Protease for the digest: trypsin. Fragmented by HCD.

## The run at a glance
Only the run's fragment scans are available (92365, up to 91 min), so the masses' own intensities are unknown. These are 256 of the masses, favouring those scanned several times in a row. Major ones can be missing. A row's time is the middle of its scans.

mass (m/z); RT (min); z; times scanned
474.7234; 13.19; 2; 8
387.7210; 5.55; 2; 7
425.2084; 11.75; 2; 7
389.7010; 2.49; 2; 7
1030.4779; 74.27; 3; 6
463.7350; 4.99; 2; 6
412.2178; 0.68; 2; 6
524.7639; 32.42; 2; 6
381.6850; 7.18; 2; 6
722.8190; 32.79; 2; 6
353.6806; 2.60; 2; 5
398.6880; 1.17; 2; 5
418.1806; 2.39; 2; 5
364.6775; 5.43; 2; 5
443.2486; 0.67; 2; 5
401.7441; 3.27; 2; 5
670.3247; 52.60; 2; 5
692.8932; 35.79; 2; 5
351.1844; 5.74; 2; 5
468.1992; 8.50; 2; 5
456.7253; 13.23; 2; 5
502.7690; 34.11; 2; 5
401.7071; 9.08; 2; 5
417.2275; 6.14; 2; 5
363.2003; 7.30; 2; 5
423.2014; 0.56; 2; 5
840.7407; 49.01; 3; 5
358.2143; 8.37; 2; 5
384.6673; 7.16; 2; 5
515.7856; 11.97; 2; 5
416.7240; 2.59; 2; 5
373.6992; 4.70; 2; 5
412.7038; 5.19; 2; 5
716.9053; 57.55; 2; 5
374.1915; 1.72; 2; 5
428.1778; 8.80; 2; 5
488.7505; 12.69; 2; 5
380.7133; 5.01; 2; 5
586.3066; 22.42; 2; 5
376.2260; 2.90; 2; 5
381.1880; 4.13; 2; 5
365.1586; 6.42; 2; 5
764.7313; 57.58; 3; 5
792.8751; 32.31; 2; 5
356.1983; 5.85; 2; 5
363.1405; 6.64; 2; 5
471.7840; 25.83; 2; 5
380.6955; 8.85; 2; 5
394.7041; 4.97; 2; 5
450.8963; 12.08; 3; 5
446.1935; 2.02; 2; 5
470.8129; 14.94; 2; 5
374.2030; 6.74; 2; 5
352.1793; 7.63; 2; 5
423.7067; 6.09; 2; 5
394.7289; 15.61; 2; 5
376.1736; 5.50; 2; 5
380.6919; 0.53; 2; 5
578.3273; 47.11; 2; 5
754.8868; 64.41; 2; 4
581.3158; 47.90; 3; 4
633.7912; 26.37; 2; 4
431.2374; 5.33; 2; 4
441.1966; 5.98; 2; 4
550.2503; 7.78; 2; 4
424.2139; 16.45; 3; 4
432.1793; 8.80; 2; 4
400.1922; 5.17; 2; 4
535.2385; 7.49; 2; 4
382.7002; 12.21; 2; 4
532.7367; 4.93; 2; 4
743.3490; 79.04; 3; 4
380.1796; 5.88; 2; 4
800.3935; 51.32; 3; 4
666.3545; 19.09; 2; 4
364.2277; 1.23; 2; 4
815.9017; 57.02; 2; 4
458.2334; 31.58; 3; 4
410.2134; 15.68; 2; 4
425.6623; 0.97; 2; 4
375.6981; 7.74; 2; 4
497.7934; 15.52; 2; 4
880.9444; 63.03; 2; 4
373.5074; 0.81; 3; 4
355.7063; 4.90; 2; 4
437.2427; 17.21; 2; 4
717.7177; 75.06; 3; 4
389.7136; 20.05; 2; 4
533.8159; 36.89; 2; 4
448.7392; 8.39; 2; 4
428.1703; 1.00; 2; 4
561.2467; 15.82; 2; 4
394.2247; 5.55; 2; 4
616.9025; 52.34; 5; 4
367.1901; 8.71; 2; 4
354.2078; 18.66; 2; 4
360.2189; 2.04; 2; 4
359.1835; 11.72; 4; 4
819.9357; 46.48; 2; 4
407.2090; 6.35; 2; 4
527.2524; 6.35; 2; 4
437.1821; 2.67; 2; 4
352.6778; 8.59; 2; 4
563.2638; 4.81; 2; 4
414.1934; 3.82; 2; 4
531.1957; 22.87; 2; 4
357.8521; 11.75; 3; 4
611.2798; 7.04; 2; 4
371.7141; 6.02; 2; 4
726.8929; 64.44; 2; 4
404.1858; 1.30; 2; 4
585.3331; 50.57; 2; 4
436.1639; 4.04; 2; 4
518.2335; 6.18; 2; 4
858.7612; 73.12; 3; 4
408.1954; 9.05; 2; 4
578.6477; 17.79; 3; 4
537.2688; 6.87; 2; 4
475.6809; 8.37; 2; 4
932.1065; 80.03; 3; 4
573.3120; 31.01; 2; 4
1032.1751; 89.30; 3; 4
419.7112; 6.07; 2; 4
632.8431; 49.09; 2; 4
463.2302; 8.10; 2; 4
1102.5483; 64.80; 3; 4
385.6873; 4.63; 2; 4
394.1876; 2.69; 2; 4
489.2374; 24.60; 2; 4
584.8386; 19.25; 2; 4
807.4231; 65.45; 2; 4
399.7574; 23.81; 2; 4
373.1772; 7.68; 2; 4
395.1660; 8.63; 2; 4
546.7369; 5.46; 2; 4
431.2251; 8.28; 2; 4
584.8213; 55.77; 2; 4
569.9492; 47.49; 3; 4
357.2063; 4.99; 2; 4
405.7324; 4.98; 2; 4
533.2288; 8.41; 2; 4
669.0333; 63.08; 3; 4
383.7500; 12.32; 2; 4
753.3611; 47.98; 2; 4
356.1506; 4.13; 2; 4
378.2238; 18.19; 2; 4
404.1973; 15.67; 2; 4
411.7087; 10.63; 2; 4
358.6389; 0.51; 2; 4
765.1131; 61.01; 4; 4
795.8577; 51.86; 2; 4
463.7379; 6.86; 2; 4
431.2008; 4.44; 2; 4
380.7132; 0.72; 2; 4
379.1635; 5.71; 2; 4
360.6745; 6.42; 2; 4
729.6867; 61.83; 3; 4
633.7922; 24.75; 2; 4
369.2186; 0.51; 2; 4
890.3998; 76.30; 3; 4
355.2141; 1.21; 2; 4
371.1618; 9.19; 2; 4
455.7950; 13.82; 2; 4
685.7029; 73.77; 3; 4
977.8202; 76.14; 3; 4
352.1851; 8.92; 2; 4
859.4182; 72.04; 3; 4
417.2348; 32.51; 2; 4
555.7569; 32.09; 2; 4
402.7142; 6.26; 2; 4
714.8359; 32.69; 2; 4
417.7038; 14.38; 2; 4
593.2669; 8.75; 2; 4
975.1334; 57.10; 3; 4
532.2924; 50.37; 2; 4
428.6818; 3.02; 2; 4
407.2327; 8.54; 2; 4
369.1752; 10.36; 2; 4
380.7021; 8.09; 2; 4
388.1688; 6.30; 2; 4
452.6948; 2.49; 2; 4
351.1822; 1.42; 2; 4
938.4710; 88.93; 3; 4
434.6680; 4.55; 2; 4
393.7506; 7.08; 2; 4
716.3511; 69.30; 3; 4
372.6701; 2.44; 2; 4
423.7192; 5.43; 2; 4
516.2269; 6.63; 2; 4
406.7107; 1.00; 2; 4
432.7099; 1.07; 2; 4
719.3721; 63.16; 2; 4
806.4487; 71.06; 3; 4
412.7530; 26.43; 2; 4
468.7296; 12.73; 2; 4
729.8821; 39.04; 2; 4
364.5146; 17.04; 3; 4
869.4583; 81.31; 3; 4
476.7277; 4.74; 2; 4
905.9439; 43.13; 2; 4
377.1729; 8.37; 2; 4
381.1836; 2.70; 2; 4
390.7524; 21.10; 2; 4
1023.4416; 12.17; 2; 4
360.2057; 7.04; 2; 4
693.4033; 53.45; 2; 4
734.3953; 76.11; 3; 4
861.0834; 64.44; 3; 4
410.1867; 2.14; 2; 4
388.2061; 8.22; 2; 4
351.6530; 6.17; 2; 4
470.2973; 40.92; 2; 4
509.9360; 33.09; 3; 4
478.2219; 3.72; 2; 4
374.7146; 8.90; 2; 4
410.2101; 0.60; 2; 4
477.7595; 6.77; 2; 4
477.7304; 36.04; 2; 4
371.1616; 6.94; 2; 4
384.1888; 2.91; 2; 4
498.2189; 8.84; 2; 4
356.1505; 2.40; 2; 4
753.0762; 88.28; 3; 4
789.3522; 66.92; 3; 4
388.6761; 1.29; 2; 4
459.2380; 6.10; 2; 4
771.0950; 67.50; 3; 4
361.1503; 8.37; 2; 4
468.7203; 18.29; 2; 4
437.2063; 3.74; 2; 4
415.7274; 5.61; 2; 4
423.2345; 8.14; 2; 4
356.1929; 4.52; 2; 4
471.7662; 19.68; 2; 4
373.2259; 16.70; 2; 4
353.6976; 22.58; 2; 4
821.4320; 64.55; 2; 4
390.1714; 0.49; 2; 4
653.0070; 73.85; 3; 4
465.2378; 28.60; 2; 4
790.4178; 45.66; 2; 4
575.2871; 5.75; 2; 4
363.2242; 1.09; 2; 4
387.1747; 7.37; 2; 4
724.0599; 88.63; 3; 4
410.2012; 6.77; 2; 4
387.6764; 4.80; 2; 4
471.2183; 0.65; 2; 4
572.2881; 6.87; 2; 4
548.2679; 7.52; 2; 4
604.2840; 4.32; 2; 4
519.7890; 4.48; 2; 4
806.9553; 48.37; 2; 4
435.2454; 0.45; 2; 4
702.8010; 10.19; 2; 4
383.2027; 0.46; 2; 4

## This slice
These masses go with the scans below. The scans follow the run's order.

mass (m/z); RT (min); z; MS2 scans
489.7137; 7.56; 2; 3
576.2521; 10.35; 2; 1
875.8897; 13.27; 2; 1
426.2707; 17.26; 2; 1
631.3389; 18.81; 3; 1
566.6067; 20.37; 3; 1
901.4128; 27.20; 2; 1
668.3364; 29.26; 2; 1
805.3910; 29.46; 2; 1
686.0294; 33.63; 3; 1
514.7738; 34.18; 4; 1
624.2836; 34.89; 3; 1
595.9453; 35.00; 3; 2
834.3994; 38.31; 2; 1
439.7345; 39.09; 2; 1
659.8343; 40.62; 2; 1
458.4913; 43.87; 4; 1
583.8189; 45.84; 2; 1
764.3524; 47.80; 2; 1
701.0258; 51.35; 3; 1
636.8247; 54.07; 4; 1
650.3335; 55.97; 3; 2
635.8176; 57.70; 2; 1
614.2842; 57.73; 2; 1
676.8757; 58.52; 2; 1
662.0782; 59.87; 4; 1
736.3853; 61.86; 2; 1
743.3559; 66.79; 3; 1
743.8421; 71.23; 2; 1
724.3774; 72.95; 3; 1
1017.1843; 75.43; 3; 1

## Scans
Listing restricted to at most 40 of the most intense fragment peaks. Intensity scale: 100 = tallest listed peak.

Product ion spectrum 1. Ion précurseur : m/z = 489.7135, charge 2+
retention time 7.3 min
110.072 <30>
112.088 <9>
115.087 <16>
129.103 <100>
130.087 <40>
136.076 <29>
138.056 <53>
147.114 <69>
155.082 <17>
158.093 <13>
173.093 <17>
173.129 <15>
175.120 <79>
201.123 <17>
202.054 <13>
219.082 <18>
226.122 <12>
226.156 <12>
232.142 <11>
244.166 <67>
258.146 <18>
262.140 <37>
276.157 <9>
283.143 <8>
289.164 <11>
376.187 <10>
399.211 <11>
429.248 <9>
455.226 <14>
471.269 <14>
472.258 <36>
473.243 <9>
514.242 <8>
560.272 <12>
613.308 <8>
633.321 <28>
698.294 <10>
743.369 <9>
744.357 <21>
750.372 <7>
Annotated peaks: y1 at 147.114, y2 at 244.166, y4 at 473.243, y5 at 560.272, y1-H2O at 129.103, y1-NH3 at 130.087, y2-H2O at 226.156, y4-H2O at 455.226, a2 at 173.093
Call: EAAM(+15.99)SNDPK
Certainty: secure
Other possibilities: none close

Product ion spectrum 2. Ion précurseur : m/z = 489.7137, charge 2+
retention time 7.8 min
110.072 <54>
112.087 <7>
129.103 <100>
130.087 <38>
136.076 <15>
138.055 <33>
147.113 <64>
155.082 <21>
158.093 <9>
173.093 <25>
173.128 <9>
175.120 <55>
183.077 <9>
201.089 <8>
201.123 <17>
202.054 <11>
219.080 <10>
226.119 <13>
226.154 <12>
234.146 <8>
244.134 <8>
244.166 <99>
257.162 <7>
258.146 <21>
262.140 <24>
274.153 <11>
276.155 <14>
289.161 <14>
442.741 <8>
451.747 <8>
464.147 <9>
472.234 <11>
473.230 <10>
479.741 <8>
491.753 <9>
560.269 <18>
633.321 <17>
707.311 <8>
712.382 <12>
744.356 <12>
The same precursor as scan 1. The peaks in common include that scan's y1, y2 and y5.
Annotated peaks: y1 at 147.113, y2 at 244.166, y4 at 473.230, y5 at 560.269, y6 at 707.311, b2 at 201.089, y1-H2O at 129.103, y1-NH3 at 130.087, y2-H2O at 226.154, b2-H2O at 183.077, a2 at 173.093, a3 at 244.134, internal-M(+15.99)SND at 464.147
Call: EAAM(+15.99)SNDPK
Certainty: secure
Other possibilities: none close

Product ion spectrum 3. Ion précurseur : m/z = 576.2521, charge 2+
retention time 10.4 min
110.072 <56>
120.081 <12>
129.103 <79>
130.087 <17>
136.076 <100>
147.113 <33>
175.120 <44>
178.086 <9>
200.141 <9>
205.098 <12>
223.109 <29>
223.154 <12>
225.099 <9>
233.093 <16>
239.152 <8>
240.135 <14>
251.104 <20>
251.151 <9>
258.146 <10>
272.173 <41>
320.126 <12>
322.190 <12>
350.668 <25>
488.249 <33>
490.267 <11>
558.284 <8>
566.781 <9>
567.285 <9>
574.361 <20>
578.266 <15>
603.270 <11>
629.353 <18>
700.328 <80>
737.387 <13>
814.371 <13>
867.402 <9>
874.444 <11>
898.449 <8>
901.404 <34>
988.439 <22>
Annotated peaks: y1 at 175.120, y2 at 272.173, y4 at 488.249, y5 at 603.270, y6 at 700.328, y6²⁺ at 350.668, y7 at 814.371, y8 at 901.404, y9 at 988.439, b2 at 251.104, b2-H2O at 233.093, b3-H2O at 320.126, a2 at 223.109, immonium Y at 136.076
Call: YSSNPDSEPR
Certainty: secure
Other possibilities: none close

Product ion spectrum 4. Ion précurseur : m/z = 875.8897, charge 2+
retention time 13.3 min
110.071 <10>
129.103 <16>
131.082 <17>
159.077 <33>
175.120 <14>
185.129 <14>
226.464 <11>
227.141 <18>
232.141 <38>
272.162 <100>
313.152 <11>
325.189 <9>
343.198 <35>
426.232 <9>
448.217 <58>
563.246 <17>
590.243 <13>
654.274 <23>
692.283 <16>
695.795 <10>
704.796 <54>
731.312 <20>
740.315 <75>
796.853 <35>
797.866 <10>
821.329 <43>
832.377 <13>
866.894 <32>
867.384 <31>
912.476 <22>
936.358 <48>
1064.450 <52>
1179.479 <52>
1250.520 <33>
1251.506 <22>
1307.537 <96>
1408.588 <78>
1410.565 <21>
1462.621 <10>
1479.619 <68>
Annotated peaks: y1 at 175.120, y2 at 232.141, y4 at 448.217, y5 at 563.246, y6 at 692.283, y7 at 821.329, y8 at 936.358, y9 at 1064.450, y10 at 1179.479, y10²⁺ at 590.243, y11 at 1250.520, y12 at 1307.537, y12²⁺ at 654.274, y13 at 1408.588, y13²⁺ at 704.796, y14 at 1479.619, y14²⁺ at 740.315, y15²⁺ at 796.853, y16²⁺ at 832.377, b2 at 159.077, b3 at 272.162, b4 at 343.198, y14-H2O²⁺ at 731.312, b4-H2O at 325.189, b5-H2O at 426.232, a2 at 131.082, parent-H2O²⁺ at 866.894, parent-NH3²⁺ at 867.384, internal-AI at 185.129
Call: SAIATGADKDEEDSEGR
Certainty: secure
Other possibilities: none close

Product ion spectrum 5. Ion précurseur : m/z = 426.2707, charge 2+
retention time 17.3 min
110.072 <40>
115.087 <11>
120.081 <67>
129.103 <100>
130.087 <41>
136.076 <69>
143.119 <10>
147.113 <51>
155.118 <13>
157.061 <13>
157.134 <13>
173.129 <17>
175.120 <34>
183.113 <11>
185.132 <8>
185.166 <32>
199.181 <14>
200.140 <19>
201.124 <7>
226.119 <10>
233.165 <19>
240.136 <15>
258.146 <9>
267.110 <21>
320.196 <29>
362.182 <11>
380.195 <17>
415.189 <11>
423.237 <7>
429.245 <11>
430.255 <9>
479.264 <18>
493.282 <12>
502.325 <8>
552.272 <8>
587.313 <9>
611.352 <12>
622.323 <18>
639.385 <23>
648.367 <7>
Annotated peaks: y1 at 147.113, y4 at 502.325, y5 at 639.385, y5²⁺ at 320.196, b4 at 479.264, b4²⁺ at 240.136, y1-H2O at 129.103, y1-NH3 at 130.087, a2 at 185.166, internal-HEI-H2O at 362.182, internal-HEI at 380.195, internal-HEIL at 493.282, immonium H at 110.072
Call: LVHEILK
Certainty: probable
Other possibilities: none close

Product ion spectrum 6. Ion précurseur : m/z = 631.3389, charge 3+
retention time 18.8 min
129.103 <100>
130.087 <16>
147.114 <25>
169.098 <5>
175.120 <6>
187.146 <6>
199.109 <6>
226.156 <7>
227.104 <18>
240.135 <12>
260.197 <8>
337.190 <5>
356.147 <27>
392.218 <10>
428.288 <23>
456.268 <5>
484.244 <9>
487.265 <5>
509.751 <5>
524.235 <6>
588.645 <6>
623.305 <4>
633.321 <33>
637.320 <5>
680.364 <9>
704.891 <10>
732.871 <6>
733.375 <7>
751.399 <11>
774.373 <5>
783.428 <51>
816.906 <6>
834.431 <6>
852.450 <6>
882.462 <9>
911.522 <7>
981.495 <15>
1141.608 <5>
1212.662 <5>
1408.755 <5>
Annotated peaks: y1 at 147.114, y2 at 260.197, y4 at 428.288, y7 at 783.428, y7²⁺ at 392.218, y8 at 911.522, y8²⁺ at 456.268, y10 at 1141.608, y11 at 1212.662, y13²⁺ at 704.891, y16²⁺ at 882.462, y16³⁺ at 588.645, b2 at 226.156, b4 at 484.244, b6 at 680.364, b7 at 751.399, b8 at 852.450, b9 at 981.495, b13²⁺ at 732.871, b15²⁺ at 816.906, y1-H2O at 129.103, y1-NH3 at 130.087, b3-H2O at 337.190, b3-H2O²⁺ at 169.098, b8-H2O at 834.431, internal-PE-CO at 199.109, internal-PE at 227.104, internal-PEE at 356.147, internal-PEEPA at 524.235, internal-PEEPVA at 623.305, internal-PEEPAI at 637.320, b13²⁺ M+1 at 733.375
Call: KPEEPVATEKPEEPAIK
Certainty: secure
Other possibilities: none close

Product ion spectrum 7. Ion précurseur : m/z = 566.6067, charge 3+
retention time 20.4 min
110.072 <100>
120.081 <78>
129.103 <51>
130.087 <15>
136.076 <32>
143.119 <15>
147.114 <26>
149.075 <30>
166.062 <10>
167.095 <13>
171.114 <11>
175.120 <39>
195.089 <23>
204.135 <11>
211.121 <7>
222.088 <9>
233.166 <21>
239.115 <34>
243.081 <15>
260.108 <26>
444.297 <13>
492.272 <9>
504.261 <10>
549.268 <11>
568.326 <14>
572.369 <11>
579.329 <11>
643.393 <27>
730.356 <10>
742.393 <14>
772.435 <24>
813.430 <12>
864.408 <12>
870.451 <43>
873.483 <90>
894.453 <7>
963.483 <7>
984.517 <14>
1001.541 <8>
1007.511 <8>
Annotated peaks: y1 at 175.120, y5 at 579.329, y6 at 742.393, y7 at 813.430, y8 at 870.451, y9 at 1007.511, y9²⁺ at 504.261, y13²⁺ at 730.356, b2 at 239.115, a2 at 211.121, internal-GL-CO at 143.119, internal-HG-CO at 167.095, internal-GL at 171.114, internal-HG at 195.089, immonium H at 110.072, immonium F at 120.081, immonium Y at 136.076
Call: THYSTTHGAYFSGLR
Certainty: probable
Other possibilities: THYSTTHGAYFSGIR, outside chance

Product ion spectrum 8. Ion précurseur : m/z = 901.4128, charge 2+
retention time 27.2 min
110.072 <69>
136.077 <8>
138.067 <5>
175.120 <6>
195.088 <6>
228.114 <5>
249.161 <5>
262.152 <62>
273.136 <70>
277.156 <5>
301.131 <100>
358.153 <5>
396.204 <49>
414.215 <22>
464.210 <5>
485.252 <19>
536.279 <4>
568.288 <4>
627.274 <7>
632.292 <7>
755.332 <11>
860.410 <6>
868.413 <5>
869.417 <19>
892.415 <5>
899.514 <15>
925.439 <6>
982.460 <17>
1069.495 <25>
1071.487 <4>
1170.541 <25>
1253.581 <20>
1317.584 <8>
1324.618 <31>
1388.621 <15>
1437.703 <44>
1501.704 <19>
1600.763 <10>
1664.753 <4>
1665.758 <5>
Annotated peaks: y1 at 175.120, y2 at 262.152, y4 at 464.210, y5 at 627.274, y7 at 755.332, y8 at 868.413, y9 at 925.439, y10 at 982.460, y11 at 1069.495, y12 at 1170.541, y13 at 1317.584, y14 at 1388.621, y15 at 1501.704, y16 at 1664.753, b2 at 301.131, b3 at 414.215, b4 at 485.252, b5 at 632.292, y13-CH4SO at 1253.581, y14-CH4SO at 1324.618, y15-CH4SO at 1437.703, y16-CH4SO at 1600.763, b3-H2O at 396.204, b5-CH4SO at 568.288, a2 at 273.136, parent-CH4SO²⁺ at 869.417, parent-H2O²⁺ at 892.415, internal-YL-CO at 249.161, internal-YL at 277.156, immonium H at 110.072, immonium Y at 136.077, y16 M+1 at 1665.758
Call: HYLAM(+15.99)TSGGLGAYSDSR
Certainty: secure
Other possibilities: none close

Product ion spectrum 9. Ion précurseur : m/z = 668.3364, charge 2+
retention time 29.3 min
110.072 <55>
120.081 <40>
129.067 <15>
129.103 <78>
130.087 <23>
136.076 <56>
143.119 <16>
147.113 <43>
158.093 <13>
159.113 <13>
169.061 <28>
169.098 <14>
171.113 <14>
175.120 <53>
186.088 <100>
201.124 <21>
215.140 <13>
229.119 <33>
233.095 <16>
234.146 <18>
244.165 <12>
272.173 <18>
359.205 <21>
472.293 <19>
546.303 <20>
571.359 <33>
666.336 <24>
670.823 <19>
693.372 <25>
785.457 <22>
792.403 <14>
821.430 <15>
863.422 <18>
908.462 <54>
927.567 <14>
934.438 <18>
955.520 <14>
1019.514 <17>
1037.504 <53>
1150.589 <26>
Annotated peaks: y1 at 175.120, y2 at 272.173, y3 at 359.205, y4 at 472.293, y5 at 571.359, y7 at 785.457, y9 at 1019.514, y1-NH3 at 158.093, y9-CH4SO at 955.520, b2-H2O at 169.098, a2 at 159.113
Call: VSESM(+15.99)DVVLSPR via the M+1 peak
Certainty: secure
Other possibilities: none close

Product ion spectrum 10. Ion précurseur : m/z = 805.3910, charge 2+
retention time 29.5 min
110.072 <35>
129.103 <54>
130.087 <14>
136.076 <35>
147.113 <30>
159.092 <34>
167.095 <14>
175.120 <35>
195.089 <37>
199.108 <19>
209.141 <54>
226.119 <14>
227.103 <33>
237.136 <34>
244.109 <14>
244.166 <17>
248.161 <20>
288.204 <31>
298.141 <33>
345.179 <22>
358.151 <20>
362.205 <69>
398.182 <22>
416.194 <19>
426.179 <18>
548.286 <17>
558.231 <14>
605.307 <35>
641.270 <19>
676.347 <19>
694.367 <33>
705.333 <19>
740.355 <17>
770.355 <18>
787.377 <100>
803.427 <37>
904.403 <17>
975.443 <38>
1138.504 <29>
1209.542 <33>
Annotated peaks: y1 at 175.120, y6 at 694.367, y12²⁺ at 705.333, y6-H2O at 676.347, immonium H at 110.072
Call: ISPQDNNFPGLHDR
Certainty: uncertain
Other possibilities: none close

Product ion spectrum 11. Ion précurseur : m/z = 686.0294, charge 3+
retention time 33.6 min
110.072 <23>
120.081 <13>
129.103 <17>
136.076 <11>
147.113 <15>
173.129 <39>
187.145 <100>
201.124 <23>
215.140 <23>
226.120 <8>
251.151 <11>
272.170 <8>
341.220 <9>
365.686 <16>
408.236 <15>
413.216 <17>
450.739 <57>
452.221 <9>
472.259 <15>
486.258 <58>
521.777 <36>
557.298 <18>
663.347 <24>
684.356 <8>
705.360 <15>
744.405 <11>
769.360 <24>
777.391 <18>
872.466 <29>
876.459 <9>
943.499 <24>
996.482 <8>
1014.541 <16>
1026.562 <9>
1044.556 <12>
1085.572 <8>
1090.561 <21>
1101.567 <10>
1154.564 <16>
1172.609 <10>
Annotated peaks: y1 at 147.113, y3 at 413.216, y6 at 744.405, y8 at 872.466, y9 at 943.499, y9²⁺ at 472.259, y10 at 1014.541, y11 at 1085.572, b2 at 251.151, b7²⁺ at 365.686, b9²⁺ at 450.739, b10²⁺ at 486.258, b11²⁺ at 521.777, b12²⁺ at 557.298, y1-H2O at 129.103, immonium H at 110.072, immonium F at 120.081
Call: HLEHVGGLGAAAAGAFALHEK
Certainty: secure
Other possibilities: none close
Further peaks fit a co-eluting peptide: TVAGPAVNPAGSFGK, 2+, precursor 686.87. Ions: b2 at 201.124, y7 at 663.347, y8 at 777.391, y9 at 876.459, y11 at 1044.556, y12 at 1101.567, y13 at 1172.609

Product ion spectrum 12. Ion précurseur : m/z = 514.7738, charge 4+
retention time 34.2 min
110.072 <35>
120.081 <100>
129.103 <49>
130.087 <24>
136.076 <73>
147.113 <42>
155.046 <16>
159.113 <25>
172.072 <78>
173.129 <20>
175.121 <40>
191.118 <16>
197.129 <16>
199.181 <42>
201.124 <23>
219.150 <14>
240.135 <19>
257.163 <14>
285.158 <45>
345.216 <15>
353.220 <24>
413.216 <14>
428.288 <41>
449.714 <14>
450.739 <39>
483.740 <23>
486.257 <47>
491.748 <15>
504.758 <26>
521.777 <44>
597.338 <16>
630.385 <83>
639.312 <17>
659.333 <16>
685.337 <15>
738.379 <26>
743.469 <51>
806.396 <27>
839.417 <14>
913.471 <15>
The same neutral mass as scan 11, at another charge. Recurring here: scan 11's b9²⁺, b10²⁺, b11²⁺, y1 and y3.
Annotated peaks: y1 at 147.113, y3 at 413.216, y5 at 597.338, b9²⁺ at 450.739, b10²⁺ at 486.257, b11²⁺ at 521.777, y1-H2O at 129.103, y1-NH3 at 130.087, internal-GGLG at 285.158, immonium H at 110.072, immonium F at 120.081
Call: HLEHVGGLGAAAAGAFALHEK
Certainty: probable
Other possibilities: none close

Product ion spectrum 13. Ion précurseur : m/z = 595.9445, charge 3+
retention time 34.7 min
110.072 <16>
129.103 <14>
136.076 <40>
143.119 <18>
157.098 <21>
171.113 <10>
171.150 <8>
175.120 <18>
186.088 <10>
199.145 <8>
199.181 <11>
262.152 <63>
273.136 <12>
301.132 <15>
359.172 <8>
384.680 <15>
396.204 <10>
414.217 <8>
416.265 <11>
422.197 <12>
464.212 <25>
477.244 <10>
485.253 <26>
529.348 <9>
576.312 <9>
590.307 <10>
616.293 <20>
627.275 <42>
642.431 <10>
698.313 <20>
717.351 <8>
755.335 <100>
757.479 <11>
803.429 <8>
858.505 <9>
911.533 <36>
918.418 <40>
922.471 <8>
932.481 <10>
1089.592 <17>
Compared with scan 8, the neutral mass is about 16.00 Da lighter. Recurring here: scan 8's b2, b3, b4, y1, y2, y4, y5 and y7. Shifted by that mass: that scan's b5 to 616.293.
Annotated peaks: y1 at 175.120, y2 at 262.152, y4 at 464.212, y5 at 627.275, y6 at 698.313, y7 at 755.335, b2 at 301.132, b3 at 414.217, b4 at 485.253, b5 at 616.293, b6²⁺ at 359.172, b9 at 918.418, b3-H2O at 396.204, b8-H2O²⁺ at 422.197, a2 at 273.136, internal-GL-CO at 143.119, internal-GL at 171.113, immonium H at 110.072, immonium Y at 136.076
Call: HYLAMTSGGLGAYSDSR
Certainty: secure
Other possibilities: none close

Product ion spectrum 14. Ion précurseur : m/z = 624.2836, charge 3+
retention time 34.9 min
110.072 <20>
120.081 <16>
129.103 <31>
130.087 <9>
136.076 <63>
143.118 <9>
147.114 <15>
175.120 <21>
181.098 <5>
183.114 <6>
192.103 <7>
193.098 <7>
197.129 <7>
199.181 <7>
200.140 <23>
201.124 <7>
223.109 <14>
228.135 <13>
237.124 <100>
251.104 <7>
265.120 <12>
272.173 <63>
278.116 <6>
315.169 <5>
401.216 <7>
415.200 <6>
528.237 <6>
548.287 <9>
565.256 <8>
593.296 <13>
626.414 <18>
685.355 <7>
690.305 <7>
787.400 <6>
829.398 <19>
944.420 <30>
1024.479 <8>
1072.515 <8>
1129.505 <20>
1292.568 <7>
Annotated peaks: y1 at 175.120, y2 at 272.173, y3 at 401.216, y4 at 548.287, y7 at 829.398, y7²⁺ at 415.200, y8 at 944.420, y10 at 1129.505, y10²⁺ at 565.256, y11 at 1292.568, y12²⁺ at 690.305, b2 at 265.120, y9-NH3²⁺ at 528.237, a2 at 237.124, internal-LS-H2O at 183.114, internal-LS at 201.124, internal-SY-CO at 223.109, internal-GGL at 228.135, internal-SY at 251.104, internal-YGG at 278.116, internal-GGLS at 315.169, immonium H at 110.072, immonium F at 120.081, immonium Y at 136.076
Call: TYGGLSYGQN(+0.98)GSHFEPR
Certainty: secure
Other possibilities: none close

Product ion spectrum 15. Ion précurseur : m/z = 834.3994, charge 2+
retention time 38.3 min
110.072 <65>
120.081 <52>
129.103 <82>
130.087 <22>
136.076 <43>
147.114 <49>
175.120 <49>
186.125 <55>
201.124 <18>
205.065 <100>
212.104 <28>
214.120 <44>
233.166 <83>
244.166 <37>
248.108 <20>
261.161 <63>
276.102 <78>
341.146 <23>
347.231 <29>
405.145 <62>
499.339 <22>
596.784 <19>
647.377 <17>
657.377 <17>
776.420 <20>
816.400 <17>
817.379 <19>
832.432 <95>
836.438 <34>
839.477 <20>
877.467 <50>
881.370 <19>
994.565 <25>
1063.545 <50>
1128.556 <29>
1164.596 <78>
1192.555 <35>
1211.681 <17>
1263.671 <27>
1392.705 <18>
Annotated peaks: y1 at 147.114, y3 at 347.231, y6 at 647.377, y7 at 776.420, y8 at 877.467, y9 at 1063.545, y10 at 1164.596, y11 at 1263.671, y12 at 1392.705, b2 at 205.065, b3 at 276.102, b4 at 405.145, y1-H2O at 129.103, y1-NH3 at 130.087, b3-CH4SO at 212.104, b4-CH4SO at 341.146, a3 at 248.108
Call: M(+15.99)GAEVTWTENSVTVK
Certainty: secure
Other possibilities: none close

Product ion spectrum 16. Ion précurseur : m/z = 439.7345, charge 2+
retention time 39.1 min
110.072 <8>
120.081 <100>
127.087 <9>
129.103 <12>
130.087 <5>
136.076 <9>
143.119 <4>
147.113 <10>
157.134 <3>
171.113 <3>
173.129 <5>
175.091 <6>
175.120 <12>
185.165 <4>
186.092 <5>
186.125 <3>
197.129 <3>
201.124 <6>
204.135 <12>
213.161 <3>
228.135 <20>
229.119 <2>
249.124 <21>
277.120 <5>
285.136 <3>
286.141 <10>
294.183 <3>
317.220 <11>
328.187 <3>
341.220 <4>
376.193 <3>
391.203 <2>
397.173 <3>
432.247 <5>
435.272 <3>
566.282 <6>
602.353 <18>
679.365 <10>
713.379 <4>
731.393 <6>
Annotated peaks: y1 at 147.113, y2 at 204.135, y3 at 317.220, y4 at 432.247, y6 at 602.353, y7 at 731.393, b2 at 277.120, y1-H2O at 129.103, y1-NH3 at 130.087, y2-H2O at 186.125, y7-H2O at 713.379, a2 at 249.124, internal-GL-CO at 143.119, internal-GL at 171.113, internal-LD-CO at 201.124, internal-LD at 229.119, internal-GLD at 286.141, immonium F at 120.081
Call: FEGLDLGK
Certainty: uncertain
Other possibilities: FEGLDIGK, uncertain

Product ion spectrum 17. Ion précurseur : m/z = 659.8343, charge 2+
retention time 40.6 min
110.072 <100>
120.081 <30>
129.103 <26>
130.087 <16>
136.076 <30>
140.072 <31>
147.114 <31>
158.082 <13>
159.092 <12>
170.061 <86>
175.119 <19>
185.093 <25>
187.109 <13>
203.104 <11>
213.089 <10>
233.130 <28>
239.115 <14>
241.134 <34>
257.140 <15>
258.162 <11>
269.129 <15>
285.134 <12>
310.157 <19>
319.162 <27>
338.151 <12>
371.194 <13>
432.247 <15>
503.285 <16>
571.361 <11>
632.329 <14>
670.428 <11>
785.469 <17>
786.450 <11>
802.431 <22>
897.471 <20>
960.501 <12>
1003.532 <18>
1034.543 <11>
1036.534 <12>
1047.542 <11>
Annotated peaks: y1 at 175.119, y5 at 571.361, y6 at 670.428, y9 at 1003.532, b2 at 187.109
Call: VSESMDVVLSPR
Certainty: probable
Other possibilities: none close

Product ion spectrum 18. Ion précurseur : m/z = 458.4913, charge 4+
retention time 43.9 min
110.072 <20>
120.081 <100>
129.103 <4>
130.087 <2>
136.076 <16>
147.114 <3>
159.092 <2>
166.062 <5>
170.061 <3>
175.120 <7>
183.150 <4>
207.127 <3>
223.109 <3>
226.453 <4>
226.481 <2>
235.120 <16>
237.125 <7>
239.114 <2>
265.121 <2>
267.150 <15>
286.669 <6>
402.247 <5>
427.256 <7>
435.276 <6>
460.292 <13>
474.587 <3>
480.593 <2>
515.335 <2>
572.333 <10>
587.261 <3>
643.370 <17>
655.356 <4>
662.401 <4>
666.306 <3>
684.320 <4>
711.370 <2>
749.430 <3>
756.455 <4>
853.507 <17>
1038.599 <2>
Annotated peaks: y1 at 175.120, y3 at 435.276, y4 at 572.333, y4²⁺ at 286.669, y5 at 643.370, y6 at 756.455, y7 at 853.507, y7²⁺ at 427.256, y9 at 1038.599, y12³⁺ at 480.593, y12-H2O²⁺ at 711.370, a2 at 267.150, internal-PH-CO at 207.127, internal-PH at 235.120, internal-TY-CO at 237.125, internal-HT at 239.114, internal-TY at 265.121, immonium H at 110.072, immonium F at 120.081, immonium Y at 136.076
Call: FFPHTYGQPLAHFLR
Certainty: secure
Other possibilities: none close

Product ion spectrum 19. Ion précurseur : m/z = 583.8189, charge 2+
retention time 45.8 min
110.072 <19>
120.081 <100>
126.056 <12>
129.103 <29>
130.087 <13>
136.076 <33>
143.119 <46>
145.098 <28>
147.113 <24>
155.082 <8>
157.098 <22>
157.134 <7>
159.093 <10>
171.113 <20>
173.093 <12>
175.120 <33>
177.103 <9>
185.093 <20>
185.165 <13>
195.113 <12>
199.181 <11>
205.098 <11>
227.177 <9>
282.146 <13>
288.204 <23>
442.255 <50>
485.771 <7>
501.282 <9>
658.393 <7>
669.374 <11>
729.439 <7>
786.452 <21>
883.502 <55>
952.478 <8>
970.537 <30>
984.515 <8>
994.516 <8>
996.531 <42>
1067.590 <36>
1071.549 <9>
Annotated peaks: y1 at 175.120, y5 at 669.374, y10 at 996.531, b2 at 171.113, a2 at 143.119, immonium F at 120.081
Call: AVGGGGVFVFTR
Certainty: probable
Other possibilities: none close

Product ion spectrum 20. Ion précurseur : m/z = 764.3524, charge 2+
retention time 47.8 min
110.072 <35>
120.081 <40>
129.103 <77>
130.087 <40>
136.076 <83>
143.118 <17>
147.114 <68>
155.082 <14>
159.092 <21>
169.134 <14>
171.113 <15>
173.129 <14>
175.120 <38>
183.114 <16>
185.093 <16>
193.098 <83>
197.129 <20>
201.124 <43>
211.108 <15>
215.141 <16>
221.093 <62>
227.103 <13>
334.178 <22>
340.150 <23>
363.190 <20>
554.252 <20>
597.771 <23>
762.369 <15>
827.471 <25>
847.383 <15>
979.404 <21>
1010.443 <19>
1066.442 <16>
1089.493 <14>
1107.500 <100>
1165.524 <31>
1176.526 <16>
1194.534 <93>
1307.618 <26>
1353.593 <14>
Annotated peaks: y1 at 147.114, y3 at 363.190, y7 at 847.383, y8 at 1010.443, y9 at 1107.500, y9²⁺ at 554.252, y10 at 1194.534, y10²⁺ at 597.771, y11 at 1307.618, b2 at 221.093, b3 at 334.178, b10 at 1165.524, y1-H2O at 129.103, y1-NH3 at 130.087, y9-H2O at 1089.493, y10-H2O at 1176.526, a2 at 193.098, internal-IS-CO at 173.129, internal-IS-H2O at 183.114, internal-SP at 185.093, internal-IS at 201.124, immonium F at 120.081, immonium Y at 136.076
Call: GYISPYFVTDSEK plus a sodium ion in place of a proton (+21.982 Da), site not determined
Certainty: probable
Other possibilities: none close

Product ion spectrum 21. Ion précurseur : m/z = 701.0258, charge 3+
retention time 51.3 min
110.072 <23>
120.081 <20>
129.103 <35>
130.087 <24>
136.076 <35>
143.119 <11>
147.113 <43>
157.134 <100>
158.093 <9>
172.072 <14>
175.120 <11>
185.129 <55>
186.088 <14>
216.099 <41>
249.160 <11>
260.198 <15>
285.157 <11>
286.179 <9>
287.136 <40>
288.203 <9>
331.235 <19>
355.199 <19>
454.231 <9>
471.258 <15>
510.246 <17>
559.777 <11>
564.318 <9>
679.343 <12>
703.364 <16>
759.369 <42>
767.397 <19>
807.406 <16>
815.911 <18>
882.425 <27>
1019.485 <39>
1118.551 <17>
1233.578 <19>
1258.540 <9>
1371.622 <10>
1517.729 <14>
Annotated peaks: y1 at 175.120, y1-NH3 at 158.093, immonium H at 110.072, immonium F at 120.081
Call: KETPTGQSIESRGFGVGGHR via the M+1 peak
Certainty: outside chance
Other possibilities: NLGPYVEKMAEVEGLDAHK via the M+1 peak, outside chance

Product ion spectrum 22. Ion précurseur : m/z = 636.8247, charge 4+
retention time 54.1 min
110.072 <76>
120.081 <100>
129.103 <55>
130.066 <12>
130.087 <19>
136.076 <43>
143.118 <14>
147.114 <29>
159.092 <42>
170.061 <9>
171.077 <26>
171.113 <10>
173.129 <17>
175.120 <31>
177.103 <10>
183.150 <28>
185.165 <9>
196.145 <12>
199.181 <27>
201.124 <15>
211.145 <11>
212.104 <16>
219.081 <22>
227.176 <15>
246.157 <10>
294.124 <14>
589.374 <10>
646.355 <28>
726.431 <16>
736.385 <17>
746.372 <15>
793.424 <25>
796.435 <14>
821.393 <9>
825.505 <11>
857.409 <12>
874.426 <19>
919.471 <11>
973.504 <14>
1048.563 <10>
Annotated peaks: y1 at 175.120, y2 at 246.157, y6 at 646.355, y7 at 793.424, b2 at 212.104, immonium H at 110.072, immonium F at 120.081, immonium W at 159.092
Call: NPWPNVDAHSGVLLNHFGLTEAR
Certainty: uncertain
Other possibilities: none close

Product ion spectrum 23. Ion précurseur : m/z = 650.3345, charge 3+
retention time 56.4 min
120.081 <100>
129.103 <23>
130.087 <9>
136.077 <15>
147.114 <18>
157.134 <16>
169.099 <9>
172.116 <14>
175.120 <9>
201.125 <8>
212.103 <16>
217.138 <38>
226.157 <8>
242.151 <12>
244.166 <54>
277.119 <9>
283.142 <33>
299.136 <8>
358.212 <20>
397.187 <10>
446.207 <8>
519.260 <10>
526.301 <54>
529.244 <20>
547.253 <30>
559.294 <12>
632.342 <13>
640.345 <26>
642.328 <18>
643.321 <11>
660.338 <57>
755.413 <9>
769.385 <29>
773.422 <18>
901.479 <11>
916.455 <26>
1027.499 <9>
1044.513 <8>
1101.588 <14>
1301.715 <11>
Annotated peaks: y1 at 147.114, y9 at 1101.588, y11 at 1301.715, y1-H2O at 129.103, y1-NH3 at 130.087, a2 at 217.138
Call: MLGSMQSIEEEVQALRK
Certainty: uncertain
Other possibilities: none close

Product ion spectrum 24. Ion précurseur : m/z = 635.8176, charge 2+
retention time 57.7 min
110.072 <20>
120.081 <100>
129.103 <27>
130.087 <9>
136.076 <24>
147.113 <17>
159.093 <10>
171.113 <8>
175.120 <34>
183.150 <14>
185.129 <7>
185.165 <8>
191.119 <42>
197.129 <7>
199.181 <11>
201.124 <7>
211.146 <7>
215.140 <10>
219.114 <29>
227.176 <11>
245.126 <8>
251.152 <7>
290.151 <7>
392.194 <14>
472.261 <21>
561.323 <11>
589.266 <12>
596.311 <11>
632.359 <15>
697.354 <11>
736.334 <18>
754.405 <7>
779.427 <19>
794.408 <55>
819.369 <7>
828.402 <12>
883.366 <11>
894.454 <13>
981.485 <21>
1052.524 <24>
Annotated peaks: y1 at 175.120, y5 at 561.323, y6 at 632.359, y7 at 779.427, y8 at 894.454, y9 at 981.485, y10 at 1052.524, b2 at 219.114, b3 at 290.151, a2 at 191.119, immonium F at 120.081
Call: AFASDFAAAMIR
Certainty: secure
Other possibilities: none close
Further peaks fit a co-eluting peptide: LAM(+15.99)QEFM(+15.99)ILPTGASSFK, 3+, precursor 634.98. Ions: y1 at 147.113, b2 at 185.129, b5 at 589.266, y6 at 596.311, y7 at 697.354, b6 at 736.334, y8 at 794.408

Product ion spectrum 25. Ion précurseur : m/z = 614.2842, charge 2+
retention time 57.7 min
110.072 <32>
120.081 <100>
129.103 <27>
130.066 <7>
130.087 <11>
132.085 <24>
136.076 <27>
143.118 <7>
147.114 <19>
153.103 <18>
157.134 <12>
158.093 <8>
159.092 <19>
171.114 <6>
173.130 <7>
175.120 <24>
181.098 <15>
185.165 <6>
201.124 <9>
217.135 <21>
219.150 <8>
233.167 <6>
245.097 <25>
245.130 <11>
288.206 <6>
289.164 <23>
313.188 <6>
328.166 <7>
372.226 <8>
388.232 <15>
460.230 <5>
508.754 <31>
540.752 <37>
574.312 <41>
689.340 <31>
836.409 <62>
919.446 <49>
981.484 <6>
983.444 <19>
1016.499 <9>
Annotated peaks: y1 at 175.120, y3 at 289.164, y4 at 388.232, y5 at 574.312, y6 at 689.340, y7 at 836.409, y8 at 983.444, y9²⁺ at 540.752, b2 at 245.130, y1-NH3 at 158.093, y8-CH4SO at 919.446, y9-CH4SO at 1016.499, y9-CH4SO²⁺ at 508.754, b3-CH4SO at 328.166, a2 at 217.135, internal-PM(+15.99) at 245.097, immonium F at 120.081, immonium W at 159.092
Call: FPM(+15.99)FDWVGGR
Certainty: secure
Other possibilities: none close

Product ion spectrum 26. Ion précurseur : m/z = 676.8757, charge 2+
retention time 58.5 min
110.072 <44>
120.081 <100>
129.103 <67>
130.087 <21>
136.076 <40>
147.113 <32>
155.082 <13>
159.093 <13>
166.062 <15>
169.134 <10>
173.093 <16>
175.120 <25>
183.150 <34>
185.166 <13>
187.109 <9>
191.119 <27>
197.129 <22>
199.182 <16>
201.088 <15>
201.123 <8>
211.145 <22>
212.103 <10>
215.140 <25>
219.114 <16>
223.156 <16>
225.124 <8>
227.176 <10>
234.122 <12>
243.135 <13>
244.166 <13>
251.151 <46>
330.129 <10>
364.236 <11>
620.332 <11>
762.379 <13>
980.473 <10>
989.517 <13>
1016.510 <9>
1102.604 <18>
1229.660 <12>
Annotated peaks: y1 at 147.113, y9 at 989.517, y10 at 1102.604, y11²⁺ at 620.332, b2 at 251.151, b3 at 364.236, b9 at 980.473, y1-H2O at 129.103, y1-NH3 at 130.087, a2 at 223.156, immonium H at 110.072
Call: LHLDSALDDLLK
Certainty: probable
Other possibilities: none close

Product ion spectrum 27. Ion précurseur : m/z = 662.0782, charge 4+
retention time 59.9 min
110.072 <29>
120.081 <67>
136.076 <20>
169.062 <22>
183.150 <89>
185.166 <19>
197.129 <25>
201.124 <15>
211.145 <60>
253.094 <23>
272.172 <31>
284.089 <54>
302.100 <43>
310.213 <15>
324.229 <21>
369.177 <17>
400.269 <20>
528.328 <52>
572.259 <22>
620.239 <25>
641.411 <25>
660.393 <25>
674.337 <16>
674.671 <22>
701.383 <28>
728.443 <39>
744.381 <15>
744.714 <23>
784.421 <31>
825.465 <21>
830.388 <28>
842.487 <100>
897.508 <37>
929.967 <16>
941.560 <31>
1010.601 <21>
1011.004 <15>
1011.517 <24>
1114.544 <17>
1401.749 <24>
Annotated peaks: y2 at 272.172, y3 at 400.269, y4 at 528.328, y5 at 641.411, y6 at 728.443, y7 at 842.487, y8 at 941.560, y12 at 1401.749, y12²⁺ at 701.383, y17²⁺ at 1011.004, y17³⁺ at 674.337, y19³⁺ at 744.381, b3 at 302.100, y7-NH3 at 825.465, b2-H2O at 169.062, b3-H2O at 284.089, internal-LP-CO at 183.150, internal-SI at 201.124, internal-LP at 211.145, internal-HD at 253.094, internal-LPL at 324.229, immonium H at 110.072, immonium F at 120.081, immonium Y at 136.076, y17³⁺ M+1 at 674.671, y19³⁺ M+1 at 744.714
Call: EGDLPLYGFHDPESFVNSIQKPR
Certainty: secure
Other possibilities: none close

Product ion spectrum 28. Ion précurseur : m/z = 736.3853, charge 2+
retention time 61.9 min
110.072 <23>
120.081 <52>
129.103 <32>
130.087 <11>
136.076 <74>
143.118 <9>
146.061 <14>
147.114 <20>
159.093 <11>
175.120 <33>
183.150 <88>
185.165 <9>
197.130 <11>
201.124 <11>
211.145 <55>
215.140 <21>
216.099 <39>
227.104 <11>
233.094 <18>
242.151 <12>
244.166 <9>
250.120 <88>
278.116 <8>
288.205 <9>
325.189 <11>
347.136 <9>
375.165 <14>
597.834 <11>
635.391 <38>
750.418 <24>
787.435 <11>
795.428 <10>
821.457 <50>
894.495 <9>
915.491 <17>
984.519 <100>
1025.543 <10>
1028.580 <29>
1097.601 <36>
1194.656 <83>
Annotated peaks: y1 at 175.120, y2 at 288.205, y5 at 635.391, y6 at 750.418, y7 at 821.457, y8 at 984.519, y9 at 1097.601, y10 at 1194.656, y10²⁺ at 597.834, b2 at 278.116, b3 at 375.165, a2 at 250.120, internal-PL-CO at 183.150, internal-PL at 211.145, immonium F at 120.081, immonium Y at 136.076
Call: NYPLYADSFILR
Certainty: secure
Other possibilities: none close

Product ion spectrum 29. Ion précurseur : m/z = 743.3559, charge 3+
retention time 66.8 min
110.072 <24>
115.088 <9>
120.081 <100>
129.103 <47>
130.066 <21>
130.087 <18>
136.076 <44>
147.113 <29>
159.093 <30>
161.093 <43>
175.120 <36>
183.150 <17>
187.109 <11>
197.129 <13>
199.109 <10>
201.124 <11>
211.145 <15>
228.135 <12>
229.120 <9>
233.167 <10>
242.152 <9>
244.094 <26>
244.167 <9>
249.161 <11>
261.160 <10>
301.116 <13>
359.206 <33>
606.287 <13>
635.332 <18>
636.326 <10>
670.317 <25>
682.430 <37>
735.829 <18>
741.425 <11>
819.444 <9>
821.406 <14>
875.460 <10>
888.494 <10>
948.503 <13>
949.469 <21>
Annotated peaks: y2 at 161.093, b7 at 635.332, b8 at 821.406, b9 at 949.469, b11²⁺ at 606.287, b12²⁺ at 670.317, b13²⁺ at 735.829, a2 at 129.103, internal-LN at 228.135, internal-DQ at 244.094, internal-NEG at 301.116, immonium H at 110.072, immonium F at 120.081, immonium W at 159.093
Call: VGQGHGVWQFDQMLLNEGAAA
Certainty: probable
Other possibilities: none close

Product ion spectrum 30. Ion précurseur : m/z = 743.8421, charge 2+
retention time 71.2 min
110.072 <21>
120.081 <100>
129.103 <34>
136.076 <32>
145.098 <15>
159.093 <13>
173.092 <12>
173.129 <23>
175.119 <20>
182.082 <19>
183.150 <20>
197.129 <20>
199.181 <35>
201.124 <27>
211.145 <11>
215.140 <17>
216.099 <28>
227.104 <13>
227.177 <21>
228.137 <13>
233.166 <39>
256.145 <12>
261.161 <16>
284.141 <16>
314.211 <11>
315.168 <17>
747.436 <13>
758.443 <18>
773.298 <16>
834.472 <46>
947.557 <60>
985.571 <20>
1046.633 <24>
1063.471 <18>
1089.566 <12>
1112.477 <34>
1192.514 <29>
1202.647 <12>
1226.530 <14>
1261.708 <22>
Annotated peaks: y1 at 182.082, y6 at 773.298, y9 at 1112.477, y10 at 1226.530, b2 at 261.161, b9 at 1063.471, b10 at 1192.514, a2 at 233.166, immonium F at 120.081, immonium Y at 136.076
Call: FLNPEIPDDEIY, carrying a sodium ion in place of a proton (+21.982 Da) at an undetermined site
Certainty: probable
Other possibilities: none close

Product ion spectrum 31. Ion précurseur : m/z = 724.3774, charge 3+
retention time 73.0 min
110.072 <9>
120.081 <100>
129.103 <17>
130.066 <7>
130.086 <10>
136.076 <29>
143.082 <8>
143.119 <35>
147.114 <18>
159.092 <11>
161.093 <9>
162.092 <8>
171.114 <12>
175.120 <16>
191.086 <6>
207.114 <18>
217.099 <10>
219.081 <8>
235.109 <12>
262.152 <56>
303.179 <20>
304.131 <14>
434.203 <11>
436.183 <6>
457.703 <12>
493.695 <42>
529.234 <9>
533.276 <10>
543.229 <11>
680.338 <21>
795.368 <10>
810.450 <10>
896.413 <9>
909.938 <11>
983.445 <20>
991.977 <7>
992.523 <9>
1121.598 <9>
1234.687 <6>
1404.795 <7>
Annotated peaks: y1 at 147.114, y9 at 1121.598, y10 at 1234.687, y12 at 1404.795, y14²⁺ at 810.450, b2 at 235.109, y1-H2O at 129.103, y1-NH3 at 130.086, b2-H2O at 217.099, b3-H2O at 304.131, a2 at 207.114, immonium H at 110.072, immonium F at 120.081, immonium Y at 136.076
Call: FSSMVSQGLIEHFLYTAIK
Certainty: probable
Other possibilities: none close

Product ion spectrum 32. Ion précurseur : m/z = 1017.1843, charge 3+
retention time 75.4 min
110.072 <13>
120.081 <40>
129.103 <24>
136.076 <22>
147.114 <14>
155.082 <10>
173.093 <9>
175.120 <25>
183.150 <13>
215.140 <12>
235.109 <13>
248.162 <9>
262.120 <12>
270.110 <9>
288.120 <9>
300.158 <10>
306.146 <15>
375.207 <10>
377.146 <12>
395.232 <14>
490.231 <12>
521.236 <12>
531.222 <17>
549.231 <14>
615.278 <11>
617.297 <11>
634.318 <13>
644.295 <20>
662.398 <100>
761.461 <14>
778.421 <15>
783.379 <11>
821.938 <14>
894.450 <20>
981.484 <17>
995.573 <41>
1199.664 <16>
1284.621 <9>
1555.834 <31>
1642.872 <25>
Annotated peaks: y1 at 147.114, y2 at 248.162, y3 at 395.232, y7 at 761.461, y9 at 995.573, y11 at 1199.664, y15 at 1555.834, y15²⁺ at 778.421, y16 at 1642.872, y16²⁺ at 821.938, b2 at 173.093, b3 at 288.120, b6 at 549.231, y1-H2O at 129.103, b2-H2O at 155.082, b3-H2O at 270.110, b6-H2O at 531.222, a6 at 521.236, internal-IT at 215.140, internal-GGF at 262.120, internal-GGFL at 375.207, internal-DGGF at 377.146, immonium H at 110.072, immonium F at 120.081
Call: ATDGGFLITEGTMISPTSAGFPHVPGIFTK
Certainty: probable
Other possibilities: none close

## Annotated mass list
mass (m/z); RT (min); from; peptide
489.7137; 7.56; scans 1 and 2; EAAM(+15.99)SNDPK
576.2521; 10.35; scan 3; YSSNPDSEPR
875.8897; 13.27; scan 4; SAIATGADKDEEDSEGR
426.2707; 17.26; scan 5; LVHEILK
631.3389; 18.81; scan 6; KPEEPVATEKPEEPAIK
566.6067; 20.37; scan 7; THYSTTHGAYFSGLR
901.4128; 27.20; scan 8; HYLAM(+15.99)TSGGLGAYSDSR
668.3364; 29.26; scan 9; VSESM(+15.99)DVVLSPR via the M+1 peak
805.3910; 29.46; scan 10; ISPQDNNFPGLHDR (uncertain)
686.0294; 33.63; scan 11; HLEHVGGLGAAAAGAFALHEK
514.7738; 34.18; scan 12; HLEHVGGLGAAAAGAFALHEK
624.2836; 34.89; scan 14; TYGGLSYGQN(+0.98)GSHFEPR
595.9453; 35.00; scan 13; HYLAMTSGGLGAYSDSR
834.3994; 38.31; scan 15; M(+15.99)GAEVTWTENSVTVK
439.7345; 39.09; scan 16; FEGLDLGK (I or L uncertain)
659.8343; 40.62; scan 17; VSESMDVVLSPR
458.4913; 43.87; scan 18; FFPHTYGQPLAHFLR
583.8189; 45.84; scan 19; AVGGGGVFVFTR
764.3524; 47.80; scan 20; GYISPYFVTDSEK, carrying a sodium ion in place of a proton (+21.982 Da) at an undetermined site
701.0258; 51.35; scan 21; KETPTGQSIESRGFGVGGHR via the M+1 peak (only a guess)
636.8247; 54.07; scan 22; NPWPNVDAHSGVLLNHFGLTEAR (uncertain)
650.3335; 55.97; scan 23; MLGSMQSIEEEVQALRK (uncertain)
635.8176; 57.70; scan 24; AFASDFAAAMIR
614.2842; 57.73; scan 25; FPM(+15.99)FDWVGGR
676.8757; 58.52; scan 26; LHLDSALDDLLK
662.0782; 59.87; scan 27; EGDLPLYGFHDPESFVNSIQKPR
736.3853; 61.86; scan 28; NYPLYADSFILR
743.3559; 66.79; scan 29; VGQGHGVWQFDQMLLNEGAAA
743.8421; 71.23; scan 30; FLNPEIPDDEIY, carrying a sodium ion in place of a proton (+21.982 Da) at an undetermined site
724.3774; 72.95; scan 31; FSSMVSQGLIEHFLYTAIK
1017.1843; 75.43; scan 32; ATDGGFLITEGTMISPTSAGFPHVPGIFTK